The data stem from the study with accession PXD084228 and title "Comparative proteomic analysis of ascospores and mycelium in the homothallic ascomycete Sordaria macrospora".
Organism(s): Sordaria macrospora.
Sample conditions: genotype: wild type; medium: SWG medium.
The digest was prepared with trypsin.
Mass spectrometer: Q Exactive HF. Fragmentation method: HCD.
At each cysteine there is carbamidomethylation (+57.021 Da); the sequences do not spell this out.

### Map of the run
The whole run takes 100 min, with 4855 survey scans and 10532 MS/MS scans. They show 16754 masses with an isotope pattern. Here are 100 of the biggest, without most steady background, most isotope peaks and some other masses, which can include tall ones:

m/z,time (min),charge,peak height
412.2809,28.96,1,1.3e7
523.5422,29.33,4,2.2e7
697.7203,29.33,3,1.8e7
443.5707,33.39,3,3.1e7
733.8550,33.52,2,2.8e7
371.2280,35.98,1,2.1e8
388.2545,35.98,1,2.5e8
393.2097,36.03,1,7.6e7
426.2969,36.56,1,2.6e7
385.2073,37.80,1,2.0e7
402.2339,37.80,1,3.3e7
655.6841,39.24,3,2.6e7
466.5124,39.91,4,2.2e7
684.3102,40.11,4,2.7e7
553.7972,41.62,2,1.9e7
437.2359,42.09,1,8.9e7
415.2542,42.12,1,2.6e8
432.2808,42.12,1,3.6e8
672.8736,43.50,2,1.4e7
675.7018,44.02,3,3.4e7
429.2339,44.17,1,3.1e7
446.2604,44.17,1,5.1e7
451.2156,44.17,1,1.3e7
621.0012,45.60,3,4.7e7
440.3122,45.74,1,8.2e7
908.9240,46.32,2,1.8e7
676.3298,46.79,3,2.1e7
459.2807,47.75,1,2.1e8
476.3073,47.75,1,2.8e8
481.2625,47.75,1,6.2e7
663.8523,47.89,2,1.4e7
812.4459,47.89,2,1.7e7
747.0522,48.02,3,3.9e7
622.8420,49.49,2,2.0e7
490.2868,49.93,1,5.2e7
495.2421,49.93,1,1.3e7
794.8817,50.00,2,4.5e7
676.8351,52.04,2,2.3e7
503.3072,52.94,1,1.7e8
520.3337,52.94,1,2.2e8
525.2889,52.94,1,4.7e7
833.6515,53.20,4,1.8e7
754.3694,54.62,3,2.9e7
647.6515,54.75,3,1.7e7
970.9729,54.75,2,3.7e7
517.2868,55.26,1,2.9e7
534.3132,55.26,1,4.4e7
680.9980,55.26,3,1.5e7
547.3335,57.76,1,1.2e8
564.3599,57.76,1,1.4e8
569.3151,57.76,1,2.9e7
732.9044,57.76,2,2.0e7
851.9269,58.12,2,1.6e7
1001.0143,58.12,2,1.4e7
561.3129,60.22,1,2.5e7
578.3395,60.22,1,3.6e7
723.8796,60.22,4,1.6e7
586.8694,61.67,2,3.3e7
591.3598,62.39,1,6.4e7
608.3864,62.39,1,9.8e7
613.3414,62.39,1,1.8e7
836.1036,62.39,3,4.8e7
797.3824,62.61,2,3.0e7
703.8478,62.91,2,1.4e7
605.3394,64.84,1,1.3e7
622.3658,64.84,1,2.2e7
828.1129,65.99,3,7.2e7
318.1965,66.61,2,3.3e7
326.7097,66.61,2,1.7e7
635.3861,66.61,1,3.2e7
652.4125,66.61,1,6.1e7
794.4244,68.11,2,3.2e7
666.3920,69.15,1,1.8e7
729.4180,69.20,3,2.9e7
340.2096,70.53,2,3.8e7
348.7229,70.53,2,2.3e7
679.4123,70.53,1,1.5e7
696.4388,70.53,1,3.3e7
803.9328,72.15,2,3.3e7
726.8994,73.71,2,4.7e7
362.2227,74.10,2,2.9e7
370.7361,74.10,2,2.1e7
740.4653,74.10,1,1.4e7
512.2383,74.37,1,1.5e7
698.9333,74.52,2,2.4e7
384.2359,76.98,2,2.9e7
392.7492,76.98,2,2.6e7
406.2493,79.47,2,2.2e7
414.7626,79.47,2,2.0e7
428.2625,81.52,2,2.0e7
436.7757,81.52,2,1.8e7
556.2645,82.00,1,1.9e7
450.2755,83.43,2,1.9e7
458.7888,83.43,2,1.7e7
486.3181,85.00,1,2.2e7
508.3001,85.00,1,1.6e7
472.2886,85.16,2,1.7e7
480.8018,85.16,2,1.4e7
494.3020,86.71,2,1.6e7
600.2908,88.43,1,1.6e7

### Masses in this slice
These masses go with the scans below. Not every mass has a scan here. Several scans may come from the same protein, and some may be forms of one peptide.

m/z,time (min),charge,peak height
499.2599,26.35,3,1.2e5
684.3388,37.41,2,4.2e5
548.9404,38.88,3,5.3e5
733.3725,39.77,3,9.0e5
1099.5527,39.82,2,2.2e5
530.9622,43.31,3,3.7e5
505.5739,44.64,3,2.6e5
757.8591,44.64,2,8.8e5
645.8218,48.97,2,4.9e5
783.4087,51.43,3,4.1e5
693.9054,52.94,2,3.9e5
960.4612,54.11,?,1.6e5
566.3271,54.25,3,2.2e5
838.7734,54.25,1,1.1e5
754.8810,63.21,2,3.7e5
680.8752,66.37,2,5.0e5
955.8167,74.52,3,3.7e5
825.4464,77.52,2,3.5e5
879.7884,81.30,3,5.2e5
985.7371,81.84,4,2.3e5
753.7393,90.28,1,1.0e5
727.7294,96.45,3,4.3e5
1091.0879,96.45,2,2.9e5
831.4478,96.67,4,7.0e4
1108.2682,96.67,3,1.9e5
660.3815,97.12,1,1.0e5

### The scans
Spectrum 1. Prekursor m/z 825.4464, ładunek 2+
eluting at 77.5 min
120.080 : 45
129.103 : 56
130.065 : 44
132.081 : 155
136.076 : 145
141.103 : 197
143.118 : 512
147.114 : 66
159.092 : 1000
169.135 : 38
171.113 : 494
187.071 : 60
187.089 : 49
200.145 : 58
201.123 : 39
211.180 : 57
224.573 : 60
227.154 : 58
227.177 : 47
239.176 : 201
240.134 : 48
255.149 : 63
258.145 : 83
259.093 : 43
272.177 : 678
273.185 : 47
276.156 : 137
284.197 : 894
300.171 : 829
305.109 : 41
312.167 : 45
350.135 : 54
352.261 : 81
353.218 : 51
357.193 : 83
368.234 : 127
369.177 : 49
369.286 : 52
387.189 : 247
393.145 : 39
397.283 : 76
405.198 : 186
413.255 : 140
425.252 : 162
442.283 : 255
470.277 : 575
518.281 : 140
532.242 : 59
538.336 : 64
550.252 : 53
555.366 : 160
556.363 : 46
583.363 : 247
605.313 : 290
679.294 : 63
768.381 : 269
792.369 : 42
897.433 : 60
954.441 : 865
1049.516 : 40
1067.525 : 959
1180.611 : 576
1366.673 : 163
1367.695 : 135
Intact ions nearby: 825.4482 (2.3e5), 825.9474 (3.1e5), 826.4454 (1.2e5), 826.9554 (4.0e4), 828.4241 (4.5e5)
Plausible peptides:
  GILWIIGEYSLEEK (99%)
Peak assignments:
| m/z | ion |
|---|---|
| 147.114 | y1 |
| 276.156 | y2 |
| 405.198 | y3 |
| 518.281 | y4 |
| 605.313 | y5 |
| 768.381 | y6 |
| 897.433 | y7 |
| 954.441 | y8 |
| 1067.525 | y9 |
| 1180.611 | y10 |
| 1366.673 | y11 |
| 171.113 | b2 |
| 284.197 | b3 |
| 470.277 | b4 |
| 583.363 | b5 |
| 129.103 | y1-H2O |
| 258.145 | y2-H2O |
| 387.189 | y3-H2O |
| 1049.516 | y9-H2O |
| 143.118 | a2 |
| 442.283 | a4 |
| 555.366 | a5 |
| 187.071 | GE internal |
| 201.123 | SL internal |
| 227.177 | IL internal |
| 259.093 | EE internal |
| 272.177 | LW-CO internal |
| 300.171 | LW internal |
| 350.135 | GEY internal |
| 413.255 | ILW internal |
| 136.076 | Y immonium |
| 159.092 | W immonium |

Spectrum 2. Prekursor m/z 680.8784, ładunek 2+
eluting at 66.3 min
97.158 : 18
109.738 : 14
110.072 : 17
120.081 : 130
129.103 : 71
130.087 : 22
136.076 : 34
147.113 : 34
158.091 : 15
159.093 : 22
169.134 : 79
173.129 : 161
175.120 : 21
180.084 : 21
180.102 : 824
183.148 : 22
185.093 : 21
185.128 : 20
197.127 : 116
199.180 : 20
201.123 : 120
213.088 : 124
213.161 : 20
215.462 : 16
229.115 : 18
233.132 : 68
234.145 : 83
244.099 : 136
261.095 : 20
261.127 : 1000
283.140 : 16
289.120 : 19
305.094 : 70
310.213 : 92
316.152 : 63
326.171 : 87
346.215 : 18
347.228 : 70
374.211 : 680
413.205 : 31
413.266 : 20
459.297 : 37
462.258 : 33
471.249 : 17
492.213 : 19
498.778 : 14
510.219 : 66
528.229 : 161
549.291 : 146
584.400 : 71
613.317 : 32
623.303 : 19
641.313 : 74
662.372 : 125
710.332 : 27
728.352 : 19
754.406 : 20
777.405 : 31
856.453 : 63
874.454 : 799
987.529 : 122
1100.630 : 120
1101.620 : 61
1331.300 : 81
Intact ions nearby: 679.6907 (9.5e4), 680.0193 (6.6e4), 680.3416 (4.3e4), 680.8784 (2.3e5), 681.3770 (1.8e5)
Plausible peptides:
  LM(ox)LLPDISDLSK (99%)
Peak assignments:
| m/z | ion |
|---|---|
| 147.113 | y1 |
| 234.145 | y2 |
| 347.228 | y3 |
| 462.258 | y4 |
| 549.291 | y5 |
| 662.372 | y6 |
| 777.405 | y7 |
| 874.454 | y8 |
| 987.529 | y9 |
| 1100.630 | y10 |
| 261.127 | b2 |
| 374.211 | b3 |
| 129.103 | y1-H2O |
| 130.087 | y1-NH3 |
| 856.453 | y8-H2O |
| 197.127 | b2-CH4SO |
| 310.213 | b3-CH4SO |
| 233.132 | a2 |
| 346.215 | a3 |
| 173.129 | IS-CO internal |
| 185.093 | PD-CO internal |
| 201.123 | IS internal |
| 213.088 | PD internal |
| 316.152 | DIS internal |
| 326.171 | LPD internal |
| 413.205 | PDIS internal |
| 528.229 | PDISD internal |
| 641.313 | PDISDL internal |

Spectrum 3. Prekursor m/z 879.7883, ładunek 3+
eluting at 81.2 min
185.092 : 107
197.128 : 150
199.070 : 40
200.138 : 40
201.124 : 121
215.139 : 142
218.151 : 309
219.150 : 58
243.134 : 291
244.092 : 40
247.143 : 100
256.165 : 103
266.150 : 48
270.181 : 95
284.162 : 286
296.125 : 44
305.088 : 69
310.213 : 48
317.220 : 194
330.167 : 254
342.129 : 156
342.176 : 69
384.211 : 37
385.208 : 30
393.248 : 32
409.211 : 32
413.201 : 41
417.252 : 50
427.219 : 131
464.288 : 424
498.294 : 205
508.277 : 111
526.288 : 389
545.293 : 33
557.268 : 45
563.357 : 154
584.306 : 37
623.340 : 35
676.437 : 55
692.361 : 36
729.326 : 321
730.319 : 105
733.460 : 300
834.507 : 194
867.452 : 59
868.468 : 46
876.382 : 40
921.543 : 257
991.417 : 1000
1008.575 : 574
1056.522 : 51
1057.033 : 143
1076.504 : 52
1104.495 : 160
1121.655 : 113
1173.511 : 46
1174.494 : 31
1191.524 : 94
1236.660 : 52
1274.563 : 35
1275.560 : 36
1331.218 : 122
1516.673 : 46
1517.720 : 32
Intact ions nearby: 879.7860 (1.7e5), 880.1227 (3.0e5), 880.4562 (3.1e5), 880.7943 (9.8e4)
Plausible peptides:
  LESPVPPFGGTGDFDISSTGLVFVAK (99%)
Peak assignments:
| m/z | ion |
|---|---|
| 218.151 | y2 |
| 317.220 | y3 |
| 464.288 | y4 |
| 563.357 | y5 |
| 676.437 | y6 |
| 733.460 | y7 |
| 834.507 | y8 |
| 921.543 | y9 |
| 1008.575 | y10 |
| 1121.655 | y11 |
| 243.134 | b2 |
| 330.167 | b3 |
| 427.219 | b4 |
| 526.288 | b5 |
| 623.340 | b6 |
| 200.138 | y2-H2O |
| 201.124 | y2-NH3 |
| 409.211 | b4-H2O |
| 508.277 | b5-H2O |
| 215.139 | a2 |
| 498.294 | a5 |
| 185.092 | SP internal |
| 197.128 | PV internal |
| 219.150 | VF-CO internal |
| 247.143 | VF internal |
| 266.150 | SPV-H2O internal |
| 270.181 | GLV internal |
| 284.162 | SPV internal |
| 413.201 | ESPV internal |
| 417.252 | GLVF internal |

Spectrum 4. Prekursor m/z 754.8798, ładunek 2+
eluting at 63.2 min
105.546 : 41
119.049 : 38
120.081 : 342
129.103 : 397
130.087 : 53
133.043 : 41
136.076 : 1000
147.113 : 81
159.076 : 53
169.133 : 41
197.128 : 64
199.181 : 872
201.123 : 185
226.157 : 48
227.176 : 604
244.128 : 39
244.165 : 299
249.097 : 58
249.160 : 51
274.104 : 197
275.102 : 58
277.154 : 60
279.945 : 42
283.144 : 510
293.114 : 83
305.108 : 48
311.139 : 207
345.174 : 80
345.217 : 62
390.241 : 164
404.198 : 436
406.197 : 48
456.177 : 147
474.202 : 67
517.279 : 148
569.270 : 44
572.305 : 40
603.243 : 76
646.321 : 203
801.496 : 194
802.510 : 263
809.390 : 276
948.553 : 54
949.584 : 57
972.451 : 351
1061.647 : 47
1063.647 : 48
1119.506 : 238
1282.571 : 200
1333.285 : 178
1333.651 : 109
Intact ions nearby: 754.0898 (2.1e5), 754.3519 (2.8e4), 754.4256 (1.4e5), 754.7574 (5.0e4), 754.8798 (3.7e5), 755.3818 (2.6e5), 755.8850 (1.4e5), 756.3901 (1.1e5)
Plausible peptides:
  LLYFYYEICPK (99%)
Peak assignments:
| m/z | ion |
|---|---|
| 147.113 | y1 |
| 244.165 | y2 |
| 404.198 | y3 |
| 517.279 | y4 |
| 646.321 | y5 |
| 809.390 | y6 |
| 972.451 | y7 |
| 1119.506 | y8 |
| 1282.571 | y9 |
| 227.176 | b2 |
| 390.241 | b3 |
| 129.103 | y1-H2O |
| 130.087 | y1-NH3 |
| 226.157 | y2-H2O |
| 199.181 | a2 |
| 249.160 | LY-CO internal |
| 275.102 | YE-H2O internal |
| 277.154 | LY internal |
| 283.144 | YF-CO internal |
| 293.114 | YE internal |
| 311.139 | YF internal |
| 406.197 | YEI internal |
| 456.177 | YYE internal |
| 474.202 | YFY internal |
| 603.243 | FYYE internal |
| 120.081 | F immonium |
| 133.043 | C(cam) immonium |
| 136.076 | Y immonium |

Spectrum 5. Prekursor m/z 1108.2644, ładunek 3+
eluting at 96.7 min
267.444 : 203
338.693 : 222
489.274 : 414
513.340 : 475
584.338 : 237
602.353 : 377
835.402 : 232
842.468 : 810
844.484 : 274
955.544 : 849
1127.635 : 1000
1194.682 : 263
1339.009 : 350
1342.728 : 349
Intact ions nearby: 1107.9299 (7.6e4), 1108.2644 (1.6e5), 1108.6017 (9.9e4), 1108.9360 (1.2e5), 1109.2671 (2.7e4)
Plausible peptides:
  LIFDLLEASASTVIYEAASSLTALTNNPVAVK picked at isotope +1 (60%)
Peak assignments:
| m/z | ion |
|---|---|
| 513.340 | y5 |
| 842.468 | y8 |
| 955.544 | y9 |
| 1127.635 | y11 |
| 489.274 | b4 |
| 602.353 | b5 |
| 844.484 | b7 |
| 584.338 | b5-H2O |
| 1342.728 | b13-H2O |

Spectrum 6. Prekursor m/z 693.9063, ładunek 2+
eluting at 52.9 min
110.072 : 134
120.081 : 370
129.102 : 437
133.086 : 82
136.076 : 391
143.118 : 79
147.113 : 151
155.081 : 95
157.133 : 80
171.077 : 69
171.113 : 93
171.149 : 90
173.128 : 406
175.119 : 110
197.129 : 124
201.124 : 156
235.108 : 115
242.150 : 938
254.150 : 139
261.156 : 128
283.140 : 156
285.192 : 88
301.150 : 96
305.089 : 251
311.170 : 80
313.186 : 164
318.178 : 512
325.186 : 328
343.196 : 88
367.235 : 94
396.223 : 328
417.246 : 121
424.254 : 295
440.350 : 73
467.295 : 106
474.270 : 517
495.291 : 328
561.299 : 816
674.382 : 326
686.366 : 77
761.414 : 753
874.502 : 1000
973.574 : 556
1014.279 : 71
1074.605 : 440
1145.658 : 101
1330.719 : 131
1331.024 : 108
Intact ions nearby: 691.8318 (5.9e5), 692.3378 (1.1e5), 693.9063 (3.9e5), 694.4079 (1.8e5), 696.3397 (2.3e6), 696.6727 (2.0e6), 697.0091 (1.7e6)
Plausible peptides:
  AGLATVLSISGVGNK (99%)
Peak assignments:
| m/z | ion |
|---|---|
| 147.113 | y1 |
| 261.156 | y2 |
| 318.178 | y3 |
| 417.246 | y4 |
| 474.270 | y5 |
| 561.299 | y6 |
| 674.382 | y7 |
| 761.414 | y8 |
| 874.502 | y9 |
| 973.574 | y10 |
| 1074.605 | y11 |
| 1145.658 | y12 |
| 242.150 | b3 |
| 313.186 | b4 |
| 129.102 | y1-H2O |
| 301.150 | y3-NH3 |
| 396.223 | b5-H2O |
| 495.291 | b6-H2O |
| 285.192 | a4 |
| 143.118 | GL-CO internal |
| 171.113 | GL internal |
| 173.128 | TV-CO internal |
| 201.124 | TV internal |
| 343.196 | GLAT internal |

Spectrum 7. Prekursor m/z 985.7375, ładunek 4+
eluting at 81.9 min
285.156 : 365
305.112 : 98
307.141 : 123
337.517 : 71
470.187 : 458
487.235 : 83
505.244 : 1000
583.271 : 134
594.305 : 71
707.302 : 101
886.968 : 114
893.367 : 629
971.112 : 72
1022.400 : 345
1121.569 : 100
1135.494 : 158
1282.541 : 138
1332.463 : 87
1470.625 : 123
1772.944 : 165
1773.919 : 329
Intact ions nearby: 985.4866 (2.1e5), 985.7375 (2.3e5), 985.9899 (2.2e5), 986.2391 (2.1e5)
Plausible peptides:
  NAVFAVASIHQHSPSLIPDAADLISTFLEGESDPTCK picked at isotope +2 (85%)
Peak assignments:
| m/z | ion |
|---|---|
| 307.141 | y2 |
| 505.244 | y4 |
| 707.302 | y6 |
| 893.367 | y8 |
| 1022.400 | y9 |
| 1135.494 | y10 |
| 1282.541 | y11 |
| 1470.625 | y13 |
| 285.156 | b3 |
| 1772.944 | b17 |
| 886.968 | b17²⁺ |
| 1121.569 | b22²⁺ |
| 487.235 | y4-H2O |
| 470.187 | PDAAD internal |
| 583.271 | PDAADL internal |

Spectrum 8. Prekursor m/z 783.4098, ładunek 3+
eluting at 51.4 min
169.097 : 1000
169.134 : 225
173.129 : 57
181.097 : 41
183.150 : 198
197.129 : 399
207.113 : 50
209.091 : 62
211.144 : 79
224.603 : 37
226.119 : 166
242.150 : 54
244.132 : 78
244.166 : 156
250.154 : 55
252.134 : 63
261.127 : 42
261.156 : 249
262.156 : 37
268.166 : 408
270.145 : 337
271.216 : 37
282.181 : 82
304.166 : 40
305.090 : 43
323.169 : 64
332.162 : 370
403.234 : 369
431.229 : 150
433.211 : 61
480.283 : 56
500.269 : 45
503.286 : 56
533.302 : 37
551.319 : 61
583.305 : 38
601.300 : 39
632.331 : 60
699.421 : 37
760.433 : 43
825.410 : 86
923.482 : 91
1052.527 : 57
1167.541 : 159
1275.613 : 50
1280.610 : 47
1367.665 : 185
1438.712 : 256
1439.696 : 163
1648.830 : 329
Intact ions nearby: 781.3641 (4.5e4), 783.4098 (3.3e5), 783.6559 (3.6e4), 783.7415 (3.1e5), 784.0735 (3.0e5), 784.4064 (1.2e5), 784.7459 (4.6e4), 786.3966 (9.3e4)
Plausible peptides:
  VPAYPATPIASLDEYKEEINK (99%)
Peak assignments:
| m/z | ion |
|---|---|
| 261.156 | y2 |
| 503.286 | y4 |
| 632.331 | y5 |
| 760.433 | y6 |
| 923.482 | y7 |
| 1052.527 | y8 |
| 1167.541 | y9 |
| 1367.665 | y11 |
| 1438.712 | y12 |
| 1648.830 | y14 |
| 197.129 | b2 |
| 268.166 | b3 |
| 431.229 | b4 |
| 244.132 | y2-NH3 |
| 250.154 | b3-H2O |
| 169.134 | a2 |
| 403.234 | a4 |
| 169.097 | PA internal |
| 183.150 | PI-CO internal |
| 211.144 | PI internal |
| 252.134 | PAT-H2O internal |
| 270.145 | PAT internal |
| 282.181 | PIA internal |
| 332.162 | PAY internal |
| 433.211 | YPAT internal |
| 480.283 | PATPI internal |
| 500.269 | KEEI internal |
| 551.319 | PATPIA internal |
| 601.300 | PAYPAT internal |

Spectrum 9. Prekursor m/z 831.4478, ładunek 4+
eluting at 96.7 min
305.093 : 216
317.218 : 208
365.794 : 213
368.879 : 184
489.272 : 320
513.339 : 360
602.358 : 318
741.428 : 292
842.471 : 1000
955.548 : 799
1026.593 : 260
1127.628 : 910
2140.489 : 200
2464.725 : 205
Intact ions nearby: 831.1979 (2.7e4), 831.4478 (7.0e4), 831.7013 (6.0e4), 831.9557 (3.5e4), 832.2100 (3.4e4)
Plausible peptides:
  LIFDLLEASASTVIYEAASSLTALTNNPVAVK picked at isotope +1 (90%)
Peak assignments:
| m/z | ion |
|---|---|
| 317.218 | y3 |
| 513.339 | y5 |
| 741.428 | y7 |
| 842.471 | y8 |
| 955.548 | y9 |
| 1026.593 | y10 |
| 1127.628 | y11 |
| 489.272 | b4 |
| 602.358 | b5 |

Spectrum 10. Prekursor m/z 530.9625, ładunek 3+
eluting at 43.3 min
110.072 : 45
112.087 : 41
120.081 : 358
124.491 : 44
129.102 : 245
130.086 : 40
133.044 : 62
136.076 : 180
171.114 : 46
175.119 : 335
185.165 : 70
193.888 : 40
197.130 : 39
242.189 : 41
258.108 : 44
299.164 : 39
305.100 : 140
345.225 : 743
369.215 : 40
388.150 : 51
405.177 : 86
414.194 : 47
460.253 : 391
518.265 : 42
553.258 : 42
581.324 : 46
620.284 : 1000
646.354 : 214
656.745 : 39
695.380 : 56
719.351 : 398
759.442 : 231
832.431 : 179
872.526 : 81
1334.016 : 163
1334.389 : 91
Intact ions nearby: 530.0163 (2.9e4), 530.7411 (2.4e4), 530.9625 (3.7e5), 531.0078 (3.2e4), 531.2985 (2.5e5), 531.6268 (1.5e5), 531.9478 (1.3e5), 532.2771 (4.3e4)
Plausible peptides:
  LKQEFILVCN(deam)GIR (99%)
Peak assignments:
| m/z | ion |
|---|---|
| 175.119 | y1 |
| 345.225 | y3 |
| 460.253 | y4 |
| 620.284 | y5 |
| 719.351 | y6 |
| 832.431 | y7 |
| 242.189 | b2 |
| 646.354 | b5 |
| 759.442 | b6 |
| 872.526 | b7 |
| 171.114 | GI internal |
| 258.108 | QE internal |
| 405.177 | QEF internal |
| 518.265 | QEFI internal |
| 112.087 | R-NH3 immonium |
| 120.081 | F immonium |
| 133.044 | C(cam) immonium |

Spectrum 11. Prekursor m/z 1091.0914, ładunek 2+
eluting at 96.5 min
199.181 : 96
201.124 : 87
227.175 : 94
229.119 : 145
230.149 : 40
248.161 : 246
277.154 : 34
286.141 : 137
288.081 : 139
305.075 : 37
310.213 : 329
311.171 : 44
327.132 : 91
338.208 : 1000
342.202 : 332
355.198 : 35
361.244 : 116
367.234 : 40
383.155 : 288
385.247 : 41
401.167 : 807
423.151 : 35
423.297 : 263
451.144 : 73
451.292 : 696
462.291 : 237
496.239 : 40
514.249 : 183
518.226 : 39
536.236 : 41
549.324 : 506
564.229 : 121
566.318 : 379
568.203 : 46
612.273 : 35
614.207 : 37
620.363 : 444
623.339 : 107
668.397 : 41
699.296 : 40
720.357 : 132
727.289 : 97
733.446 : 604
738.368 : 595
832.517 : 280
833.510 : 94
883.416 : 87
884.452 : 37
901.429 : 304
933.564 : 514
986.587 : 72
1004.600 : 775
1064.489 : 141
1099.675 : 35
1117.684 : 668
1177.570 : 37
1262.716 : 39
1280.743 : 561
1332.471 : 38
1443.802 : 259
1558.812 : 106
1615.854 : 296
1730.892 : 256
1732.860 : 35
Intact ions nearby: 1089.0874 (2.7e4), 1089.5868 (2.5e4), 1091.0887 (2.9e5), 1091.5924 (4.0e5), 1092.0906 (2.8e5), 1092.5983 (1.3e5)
Plausible peptides:
  (pyro)-QLILDGDYYLATVLASTLTK (99%)
Peak assignments:
| m/z | ion |
|---|---|
| 248.161 | y2 |
| 361.244 | y3 |
| 462.291 | y4 |
| 549.324 | y5 |
| 620.363 | y6 |
| 733.446 | y7 |
| 832.517 | y8 |
| 933.564 | y9 |
| 1004.600 | y10 |
| 1117.684 | y11 |
| 1280.743 | y12 |
| 1443.802 | y13 |
| 1615.854 | y15 |
| 1730.892 | y16 |
| 338.208 | b3 |
| 451.292 | b4 |
| 566.318 | b5 |
| 623.339 | b6 |
| 738.368 | b7 |
| 901.429 | b8 |
| 1064.489 | b9 |
| 1177.570 | b10 |
| 230.149 | y2-H2O |
| 986.587 | y10-H2O |
| 1099.675 | y11-H2O |
| 720.357 | b7-H2O |
| 883.416 | b8-H2O |
| 310.213 | a3 |
| 423.297 | a4 |
| 199.181 | LI-CO internal |
| 201.124 | TV internal |
| 227.175 | LI internal |
| 229.119 | LD internal |
| 277.154 | YL internal |
| 286.141 | LDG internal |
| 288.081 | DGD internal |
| 327.132 | YY internal |
| 342.202 | ILD internal |
| 385.247 | LATV internal |
| 401.167 | LDGD internal |
| 451.144 | DGDY internal |

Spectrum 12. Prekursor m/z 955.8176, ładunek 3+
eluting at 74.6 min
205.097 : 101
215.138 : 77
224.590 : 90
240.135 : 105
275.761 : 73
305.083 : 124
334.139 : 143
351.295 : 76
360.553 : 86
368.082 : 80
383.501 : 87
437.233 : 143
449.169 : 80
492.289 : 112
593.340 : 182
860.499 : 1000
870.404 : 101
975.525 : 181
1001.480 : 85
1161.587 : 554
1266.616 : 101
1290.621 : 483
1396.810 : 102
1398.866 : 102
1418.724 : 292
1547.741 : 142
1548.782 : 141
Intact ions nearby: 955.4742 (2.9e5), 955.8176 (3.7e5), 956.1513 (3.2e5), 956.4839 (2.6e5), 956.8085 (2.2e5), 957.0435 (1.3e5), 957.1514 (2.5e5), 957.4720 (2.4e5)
Plausible peptides:
  SVFGEDALANLSIEKEGEDGPITGFLR picked at isotope +1 (70%)
  SVFGEDALAN(deam)LSIEKEGEDGPITGFLR (20%)
Peak assignments under the best match:
| m/z | ion |
|---|---|
| 492.289 | y4 |
| 593.340 | y5 |
| 860.499 | y8 |
| 975.525 | y9 |
| 1161.587 | y11 |
| 1290.621 | y12 |
| 1418.724 | y13 |
| 205.097 | FG internal |
| 215.138 | IT internal |
| 334.139 | FGE internal |
| 449.169 | FGED internal |

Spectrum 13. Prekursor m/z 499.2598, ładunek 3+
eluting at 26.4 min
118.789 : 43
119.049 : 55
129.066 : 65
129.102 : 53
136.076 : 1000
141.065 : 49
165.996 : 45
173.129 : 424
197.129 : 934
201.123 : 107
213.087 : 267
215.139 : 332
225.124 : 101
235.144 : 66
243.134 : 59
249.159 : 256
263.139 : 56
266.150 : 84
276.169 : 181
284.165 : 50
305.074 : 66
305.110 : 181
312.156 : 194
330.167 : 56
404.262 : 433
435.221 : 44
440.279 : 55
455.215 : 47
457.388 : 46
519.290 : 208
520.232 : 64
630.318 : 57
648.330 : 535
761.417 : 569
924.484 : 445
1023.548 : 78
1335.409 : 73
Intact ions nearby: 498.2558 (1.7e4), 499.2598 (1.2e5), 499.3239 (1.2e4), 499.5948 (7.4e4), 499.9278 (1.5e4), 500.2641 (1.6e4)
Plausible peptides:
  ELETVYLEDTRK (99%)
Peak assignments:
| m/z | ion |
|---|---|
| 404.262 | y3 |
| 519.290 | y4 |
| 648.330 | y5 |
| 761.417 | y6 |
| 924.484 | y7 |
| 1023.548 | y8 |
| 243.134 | b2 |
| 129.102 | y1-H2O |
| 630.318 | y5-H2O |
| 225.124 | b2-H2O |
| 455.215 | b4-H2O |
| 215.139 | a2 |
| 173.129 | TV-CO internal |
| 201.123 | TV internal |
| 235.144 | VY-CO internal |
| 263.139 | VY internal |
| 312.156 | ETV-H2O internal |
| 330.167 | ETV internal |
| 136.076 | Y immonium |

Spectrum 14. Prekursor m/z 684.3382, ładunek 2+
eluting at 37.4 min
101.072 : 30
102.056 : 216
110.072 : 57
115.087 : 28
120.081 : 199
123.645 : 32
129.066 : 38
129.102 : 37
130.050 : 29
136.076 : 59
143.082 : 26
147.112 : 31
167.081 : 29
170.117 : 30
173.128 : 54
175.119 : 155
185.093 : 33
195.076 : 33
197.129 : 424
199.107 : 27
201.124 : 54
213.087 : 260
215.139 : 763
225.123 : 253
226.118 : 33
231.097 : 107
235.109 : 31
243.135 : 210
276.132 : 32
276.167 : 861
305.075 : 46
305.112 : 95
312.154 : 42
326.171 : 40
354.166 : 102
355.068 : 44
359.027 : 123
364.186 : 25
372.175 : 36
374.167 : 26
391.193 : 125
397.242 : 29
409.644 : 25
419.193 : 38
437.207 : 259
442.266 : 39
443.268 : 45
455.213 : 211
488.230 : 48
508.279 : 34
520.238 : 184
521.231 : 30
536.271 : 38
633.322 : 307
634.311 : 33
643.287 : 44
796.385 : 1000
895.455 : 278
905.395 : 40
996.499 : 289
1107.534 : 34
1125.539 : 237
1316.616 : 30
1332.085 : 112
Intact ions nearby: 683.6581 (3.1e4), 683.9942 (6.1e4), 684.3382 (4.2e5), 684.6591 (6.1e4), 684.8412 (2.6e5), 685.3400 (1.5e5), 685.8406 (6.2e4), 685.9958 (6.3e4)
Compared with scan 13, this peptide measures about 128.10 Da lighter. The peaks in common include that scan's b2. Moved by the same mass: scan 13's y3 to 276.167 (y2 here), y4 to 391.193 (y3 here), y5 to 520.238 (y4 here), y6 to 633.322 (y5 here), y7 to 796.385 (y6 here).
Plausible peptides:
  ELETVYLEDTR (99%)
Peak assignments:
| m/z | ion |
|---|---|
| 175.119 | y1 |
| 276.167 | y2 |
| 391.193 | y3 |
| 520.238 | y4 |
| 633.322 | y5 |
| 796.385 | y6 |
| 895.455 | y7 |
| 996.499 | y8 |
| 1125.539 | y9 |
| 243.135 | b2 |
| 372.175 | b3 |
| 374.167 | y3-NH3 |
| 1107.534 | y9-H2O |
| 225.123 | b2-H2O |
| 354.166 | b3-H2O |
| 455.213 | b4-H2O |
| 102.056 | a1 |
| 215.139 | a2 |
| 173.128 | TV-CO internal |
| 201.124 | TV internal |
| 213.087 | ET-H2O internal |
| 231.097 | ET internal |
| 364.186 | TVY internal |
| 136.076 | Y immonium |

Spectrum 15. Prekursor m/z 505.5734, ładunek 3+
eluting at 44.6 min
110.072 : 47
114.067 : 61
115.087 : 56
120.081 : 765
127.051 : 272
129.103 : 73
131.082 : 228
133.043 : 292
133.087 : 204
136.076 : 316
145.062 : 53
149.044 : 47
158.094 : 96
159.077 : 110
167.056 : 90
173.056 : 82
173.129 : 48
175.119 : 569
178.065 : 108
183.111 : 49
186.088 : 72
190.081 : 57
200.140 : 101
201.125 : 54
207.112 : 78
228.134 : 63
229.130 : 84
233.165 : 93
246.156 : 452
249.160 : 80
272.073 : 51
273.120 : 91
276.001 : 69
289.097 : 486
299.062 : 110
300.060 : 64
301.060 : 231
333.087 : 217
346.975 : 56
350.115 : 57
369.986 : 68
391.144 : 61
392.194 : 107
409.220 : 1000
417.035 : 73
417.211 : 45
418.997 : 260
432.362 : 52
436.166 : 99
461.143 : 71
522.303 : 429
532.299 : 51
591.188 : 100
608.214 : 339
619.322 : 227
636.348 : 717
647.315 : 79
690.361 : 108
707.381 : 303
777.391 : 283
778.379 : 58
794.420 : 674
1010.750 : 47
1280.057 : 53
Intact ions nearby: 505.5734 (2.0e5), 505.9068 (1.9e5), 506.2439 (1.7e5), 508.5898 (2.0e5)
Plausible peptides:
  GDCQFLSANLYAR (99%)
Peak assignments:
| m/z | ion |
|---|---|
| 175.119 | y1 |
| 246.156 | y2 |
| 409.220 | y3 |
| 522.303 | y4 |
| 636.348 | y5 |
| 707.381 | y6 |
| 794.420 | y7 |
| 173.056 | b2 |
| 333.087 | b3 |
| 461.143 | b4 |
| 608.214 | b5 |
| 158.094 | y1-NH3 |
| 229.130 | y2-NH3 |
| 392.194 | y3-NH3 |
| 619.322 | y5-NH3 |
| 690.361 | y6-NH3 |
| 777.391 | y7-NH3 |
| 591.188 | b5-NH3 |
| 145.062 | a2 |
| 131.082 | SA-CO internal |
| 159.077 | SA internal |
| 173.129 | LS-CO internal |
| 183.111 | LS-H2O internal |
| 186.088 | AN internal |
| 200.140 | NL-CO internal |
| 201.125 | LS internal |
| 228.134 | NL internal |
| 273.120 | SAN internal |
| 289.097 | CQ internal |
| 436.166 | CQF internal |
| 120.081 | F immonium |
| 133.043 | C(cam) immonium |
| 136.076 | Y immonium |

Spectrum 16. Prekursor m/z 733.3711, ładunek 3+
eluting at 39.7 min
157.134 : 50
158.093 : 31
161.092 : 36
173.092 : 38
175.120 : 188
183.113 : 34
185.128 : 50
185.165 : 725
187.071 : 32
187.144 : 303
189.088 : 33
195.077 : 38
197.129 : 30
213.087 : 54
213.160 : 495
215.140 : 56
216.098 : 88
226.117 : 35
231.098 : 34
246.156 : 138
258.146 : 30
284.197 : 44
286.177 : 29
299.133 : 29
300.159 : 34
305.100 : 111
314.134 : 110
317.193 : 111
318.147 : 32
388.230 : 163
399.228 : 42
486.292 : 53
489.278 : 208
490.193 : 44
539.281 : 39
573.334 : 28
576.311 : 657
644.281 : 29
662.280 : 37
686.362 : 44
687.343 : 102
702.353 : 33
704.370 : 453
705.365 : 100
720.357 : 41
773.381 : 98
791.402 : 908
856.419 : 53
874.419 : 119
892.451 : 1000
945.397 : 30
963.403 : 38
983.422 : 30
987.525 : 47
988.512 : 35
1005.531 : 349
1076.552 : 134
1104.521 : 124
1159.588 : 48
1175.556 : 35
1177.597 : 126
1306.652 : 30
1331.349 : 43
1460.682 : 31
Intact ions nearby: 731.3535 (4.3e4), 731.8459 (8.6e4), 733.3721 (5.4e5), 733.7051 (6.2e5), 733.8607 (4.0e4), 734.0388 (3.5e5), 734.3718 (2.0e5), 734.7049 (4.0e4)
Plausible peptides:
  VLADGTYATETALTSQSTAAAR (99%)
Peak assignments:
| m/z | ion |
|---|---|
| 175.120 | y1 |
| 246.156 | y2 |
| 317.193 | y3 |
| 388.230 | y4 |
| 489.278 | y5 |
| 576.311 | y6 |
| 704.370 | y7 |
| 1005.531 | y10 |
| 213.160 | b2 |
| 284.197 | b3 |
| 399.228 | b4 |
| 720.357 | b7 |
| 791.402 | b8 |
| 892.451 | b9 |
| 1306.652 | b13 |
| 158.093 | y1-NH3 |
| 686.362 | y7-H2O |
| 687.343 | y7-NH3 |
| 987.525 | y10-H2O |
| 988.512 | y10-NH3 |
| 539.281 | b6-H2O |
| 702.353 | b7-H2O |
| 773.381 | b8-H2O |
| 1104.521 | b11-H2O |
| 1175.556 | b12-H2O |
| 185.165 | a2 |
| 157.134 | LA-CO internal |
| 161.092 | TS-CO internal |
| 173.092 | AT internal |
| 185.128 | LA internal |
| 187.071 | AD internal |
| 187.144 | LT-CO internal |
| 189.088 | TS internal |
| 197.129 | LT-H2O internal |
| 213.087 | TE-H2O internal |
| 215.140 | LT internal |
| 216.098 | SQ internal |
| 231.098 | TE internal |
| 286.177 | TAL internal |

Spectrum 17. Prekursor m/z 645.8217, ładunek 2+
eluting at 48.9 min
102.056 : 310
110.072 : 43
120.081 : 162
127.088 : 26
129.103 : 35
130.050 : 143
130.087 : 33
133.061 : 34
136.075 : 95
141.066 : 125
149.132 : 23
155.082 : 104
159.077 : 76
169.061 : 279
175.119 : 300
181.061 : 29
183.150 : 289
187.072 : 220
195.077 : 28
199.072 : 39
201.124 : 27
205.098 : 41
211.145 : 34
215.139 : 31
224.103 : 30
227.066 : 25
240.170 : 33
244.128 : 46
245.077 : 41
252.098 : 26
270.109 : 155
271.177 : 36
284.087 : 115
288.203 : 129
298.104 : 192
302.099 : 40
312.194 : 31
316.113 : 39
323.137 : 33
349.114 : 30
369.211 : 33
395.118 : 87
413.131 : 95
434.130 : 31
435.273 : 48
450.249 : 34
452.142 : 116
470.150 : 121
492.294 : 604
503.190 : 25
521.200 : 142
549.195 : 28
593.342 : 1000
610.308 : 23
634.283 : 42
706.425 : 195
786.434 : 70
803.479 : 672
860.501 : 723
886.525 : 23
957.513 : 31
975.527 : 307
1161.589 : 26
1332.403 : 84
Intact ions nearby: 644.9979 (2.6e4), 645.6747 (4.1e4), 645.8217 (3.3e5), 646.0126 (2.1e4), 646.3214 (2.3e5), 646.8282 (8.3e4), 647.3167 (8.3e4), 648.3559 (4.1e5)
Plausible peptides:
  EGEDGPITGFLR (99%)
Peak assignments:
| m/z | ion |
|---|---|
| 175.119 | y1 |
| 288.203 | y2 |
| 435.273 | y3 |
| 492.294 | y4 |
| 593.342 | y5 |
| 706.425 | y6 |
| 803.479 | y7 |
| 860.501 | y8 |
| 975.527 | y9 |
| 1161.589 | y11 |
| 187.072 | b2 |
| 316.113 | b3 |
| 271.177 | y2-NH3 |
| 957.513 | y9-H2O |
| 169.061 | b2-H2O |
| 298.104 | b3-H2O |
| 413.131 | b4-H2O |
| 470.150 | b5-H2O |
| 102.056 | a1 |
| 159.077 | a2 |
| 127.088 | GP-CO internal |
| 155.082 | GP internal |
| 183.150 | PI-CO internal |
| 205.098 | GF internal |
| 211.145 | PI internal |
| 215.139 | IT internal |
| 227.066 | ED-H2O internal |
| 245.077 | ED internal |
| 270.109 | DGP internal |
| 284.087 | GED-H2O internal |
| 302.099 | GED internal |
| 312.194 | PIT internal |
| 369.211 | GPIT internal |
| 120.081 | F immonium |

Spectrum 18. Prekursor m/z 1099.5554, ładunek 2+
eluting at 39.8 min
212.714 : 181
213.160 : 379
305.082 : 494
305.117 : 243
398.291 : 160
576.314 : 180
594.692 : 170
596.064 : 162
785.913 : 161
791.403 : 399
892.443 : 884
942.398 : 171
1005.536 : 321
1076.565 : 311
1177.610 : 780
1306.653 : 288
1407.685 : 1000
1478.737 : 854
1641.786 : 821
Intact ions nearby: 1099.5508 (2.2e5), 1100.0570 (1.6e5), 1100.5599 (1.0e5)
The same neutral mass as scan 16, at another charge and at about the same time. Recurring here: scan 16's b2, b8, b9, b13, y6 and y10.
Plausible peptides:
  VLADGTYATETALTSQSTAAAR (99%)
Peak assignments:
| m/z | ion |
|---|---|
| 576.314 | y6 |
| 1005.536 | y10 |
| 1076.565 | y11 |
| 1177.610 | y12 |
| 1478.737 | y15 |
| 1641.786 | y16 |
| 213.160 | b2 |
| 791.403 | b8 |
| 892.443 | b9 |
| 1306.653 | b13 |
| 1407.685 | b14 |

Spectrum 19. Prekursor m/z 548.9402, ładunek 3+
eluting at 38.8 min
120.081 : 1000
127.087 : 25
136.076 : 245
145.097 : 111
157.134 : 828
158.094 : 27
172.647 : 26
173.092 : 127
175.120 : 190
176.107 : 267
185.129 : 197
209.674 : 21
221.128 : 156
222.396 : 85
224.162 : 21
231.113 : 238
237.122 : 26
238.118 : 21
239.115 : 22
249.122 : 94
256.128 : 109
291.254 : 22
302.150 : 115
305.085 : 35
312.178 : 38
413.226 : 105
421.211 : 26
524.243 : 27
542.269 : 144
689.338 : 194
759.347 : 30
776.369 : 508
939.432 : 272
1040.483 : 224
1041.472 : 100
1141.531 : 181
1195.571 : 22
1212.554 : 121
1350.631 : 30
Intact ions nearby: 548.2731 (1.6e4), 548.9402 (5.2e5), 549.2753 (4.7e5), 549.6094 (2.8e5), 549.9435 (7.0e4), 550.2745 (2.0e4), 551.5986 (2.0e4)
Plausible peptides:
  ALFTATTYSFETHR (99%)
Peak assignments:
| m/z | ion |
|---|---|
| 175.120 | y1 |
| 312.178 | y2 |
| 413.226 | y3 |
| 542.269 | y4 |
| 689.338 | y5 |
| 776.369 | y6 |
| 939.432 | y7 |
| 1040.483 | y8 |
| 1141.531 | y9 |
| 185.129 | b2 |
| 158.094 | y1-NH3 |
| 759.347 | y6-NH3 |
| 157.134 | a2 |
| 145.097 | TA-CO internal |
| 173.092 | TA internal |
| 221.128 | FT-CO internal |
| 231.113 | FT-H2O internal |
| 239.115 | TH internal |
| 249.122 | FT internal |
| 421.211 | FTAT internal |
| 120.081 | F immonium |
| 136.076 | Y immonium |

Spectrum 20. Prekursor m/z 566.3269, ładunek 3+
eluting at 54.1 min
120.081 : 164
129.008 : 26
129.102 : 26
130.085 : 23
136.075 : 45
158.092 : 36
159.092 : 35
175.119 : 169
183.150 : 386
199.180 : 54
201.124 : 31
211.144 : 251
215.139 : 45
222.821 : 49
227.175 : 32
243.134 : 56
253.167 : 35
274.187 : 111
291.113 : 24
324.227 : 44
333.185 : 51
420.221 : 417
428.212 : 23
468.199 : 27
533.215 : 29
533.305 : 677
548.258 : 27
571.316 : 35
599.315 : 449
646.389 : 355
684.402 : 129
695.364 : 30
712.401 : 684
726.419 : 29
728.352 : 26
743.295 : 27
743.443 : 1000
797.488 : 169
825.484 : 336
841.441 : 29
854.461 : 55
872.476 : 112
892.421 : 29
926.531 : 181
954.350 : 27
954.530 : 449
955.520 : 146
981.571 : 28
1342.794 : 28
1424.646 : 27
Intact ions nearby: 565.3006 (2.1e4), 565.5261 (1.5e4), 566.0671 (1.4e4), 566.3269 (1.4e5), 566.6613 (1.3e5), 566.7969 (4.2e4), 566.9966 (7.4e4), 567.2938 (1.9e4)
Plausible peptides:
  LREAELLEPLLSSAR (99%)
Peak assignments:
| m/z | ion |
|---|---|
| 175.119 | y1 |
| 333.185 | y3 |
| 420.221 | y4 |
| 533.305 | y5 |
| 646.389 | y6 |
| 743.443 | y7 |
| 599.315 | b5 |
| 712.401 | b6 |
| 825.484 | b7 |
| 954.530 | b8 |
| 158.092 | y1-NH3 |
| 253.167 | b2-NH3 |
| 684.402 | a6 |
| 797.488 | a7 |
| 926.531 | a8 |
| 183.150 | PL-CO internal |
| 199.180 | LL-CO internal |
| 201.124 | LS internal |
| 211.144 | PL internal |
| 215.139 | EL-CO internal |
| 227.175 | LL internal |
| 243.134 | EL internal |
| 324.227 | PLL internal |

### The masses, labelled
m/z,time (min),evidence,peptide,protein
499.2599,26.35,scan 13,ELETVYLEDTRK,Coatomer subunit beta (A0A8S8ZH61)
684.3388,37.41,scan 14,ELETVYLEDTR,Coatomer subunit beta (A0A8S8ZH61)
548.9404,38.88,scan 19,ALFTATTYSFETHR,Dipeptidyl-peptidase V (A0A8S9A5Q7)
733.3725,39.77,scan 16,VLADGTYATETALTSQSTAAAR,Coatomer subunit beta (A0A8S8ZH61)
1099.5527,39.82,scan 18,VLADGTYATETALTSQSTAAAR,Coatomer subunit beta (A0A8S8ZH61)
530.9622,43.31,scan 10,LKQEFILVCN(deam)GIR,Coatomer subunit beta (A0A8S8ZH61)
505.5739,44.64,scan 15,GDCQFLSANLYAR,Coatomer subunit beta (A0A8S8ZH61)
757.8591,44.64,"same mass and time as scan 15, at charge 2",GDCQFLSANLYAR,Coatomer subunit beta (A0A8S8ZH61)
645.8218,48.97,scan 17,EGEDGPITGFLR,Coatomer subunit beta (A0A8S8ZH61)
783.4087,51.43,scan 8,VPAYPATPIASLDEYKEEINK,methionine--tRNA ligase (A0A8S8ZUZ7)
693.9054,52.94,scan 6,AGLATVLSISGVGNK,methionine--tRNA ligase (A0A8S8ZUZ7)
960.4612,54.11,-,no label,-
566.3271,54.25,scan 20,LREAELLEPLLSSAR,Coatomer subunit beta (A0A8S8ZH61)
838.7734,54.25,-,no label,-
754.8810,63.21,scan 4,LLYFYYEICPK,Coatomer subunit beta (A0A8S8ZH61)
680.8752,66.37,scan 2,LM(ox)LLPDISDLSK,Dipeptidyl-peptidase V (A0A8S9A5Q7)
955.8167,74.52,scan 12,SVFGEDALANLSIEKEGEDGPITGFLR picked at isotope +1 (uncertain),Coatomer subunit beta (A0A8S8ZH61)
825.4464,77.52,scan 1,GILWIIGEYSLEEK,Coatomer subunit beta (A0A8S8ZH61)
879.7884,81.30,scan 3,LESPVPPFGGTGDFDISSTGLVFVAK,Dipeptidyl-peptidase V (A0A8S9A5Q7)
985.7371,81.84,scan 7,NAVFAVASIHQHSPSLIPDAADLISTFLEGESDPTCK picked at isotope +2,Coatomer subunit beta (A0A8S8ZH61)
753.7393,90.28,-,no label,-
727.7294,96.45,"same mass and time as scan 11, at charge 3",(pyro)-QLILDGDYYLATVLASTLTK,Coatomer subunit beta (A0A8S8ZH61)
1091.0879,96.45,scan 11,(pyro)-QLILDGDYYLATVLASTLTK,Coatomer subunit beta (A0A8S8ZH61)
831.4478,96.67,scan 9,LIFDLLEASASTVIYEAASSLTALTNNPVAVK picked at isotope +1,Coatomer subunit beta (A0A8S8ZH61)
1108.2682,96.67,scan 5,LIFDLLEASASTVIYEAASSLTALTNNPVAVK picked at isotope +1 (uncertain),"Coatomer subunit beta (A0A8S8ZH61), if the peptide is right"
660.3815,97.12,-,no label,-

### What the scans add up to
- Scans 1, 4, 7, 9, 10, 11, 12, 13, 14, 15, 16, 17, 18 and 20: 13 peptides of Coatomer subunit beta (SMACR_07343, A0A8S8ZH61). These scans cover residues 76-86, 93-105, 126-140, 153-189, 247-278, 453-466, 520-541, 555-574, 639-650 and 893-932 of its 957 residues. Scan 5 may belong here too.
- Scans 2, 3 and 19: 3 peptides of Dipeptidyl-peptidase V (SMACR_04565, A0A8S9A5Q7). These scans cover residues 69-82, 242-267 and 338-349 of its 752 residues.
- Scans 6 and 8: 2 peptides of methionine--tRNA ligase (SMACR_05195, A0A8S8ZUZ7). These scans cover residues 450-470 and 486-500 of its 673 residues.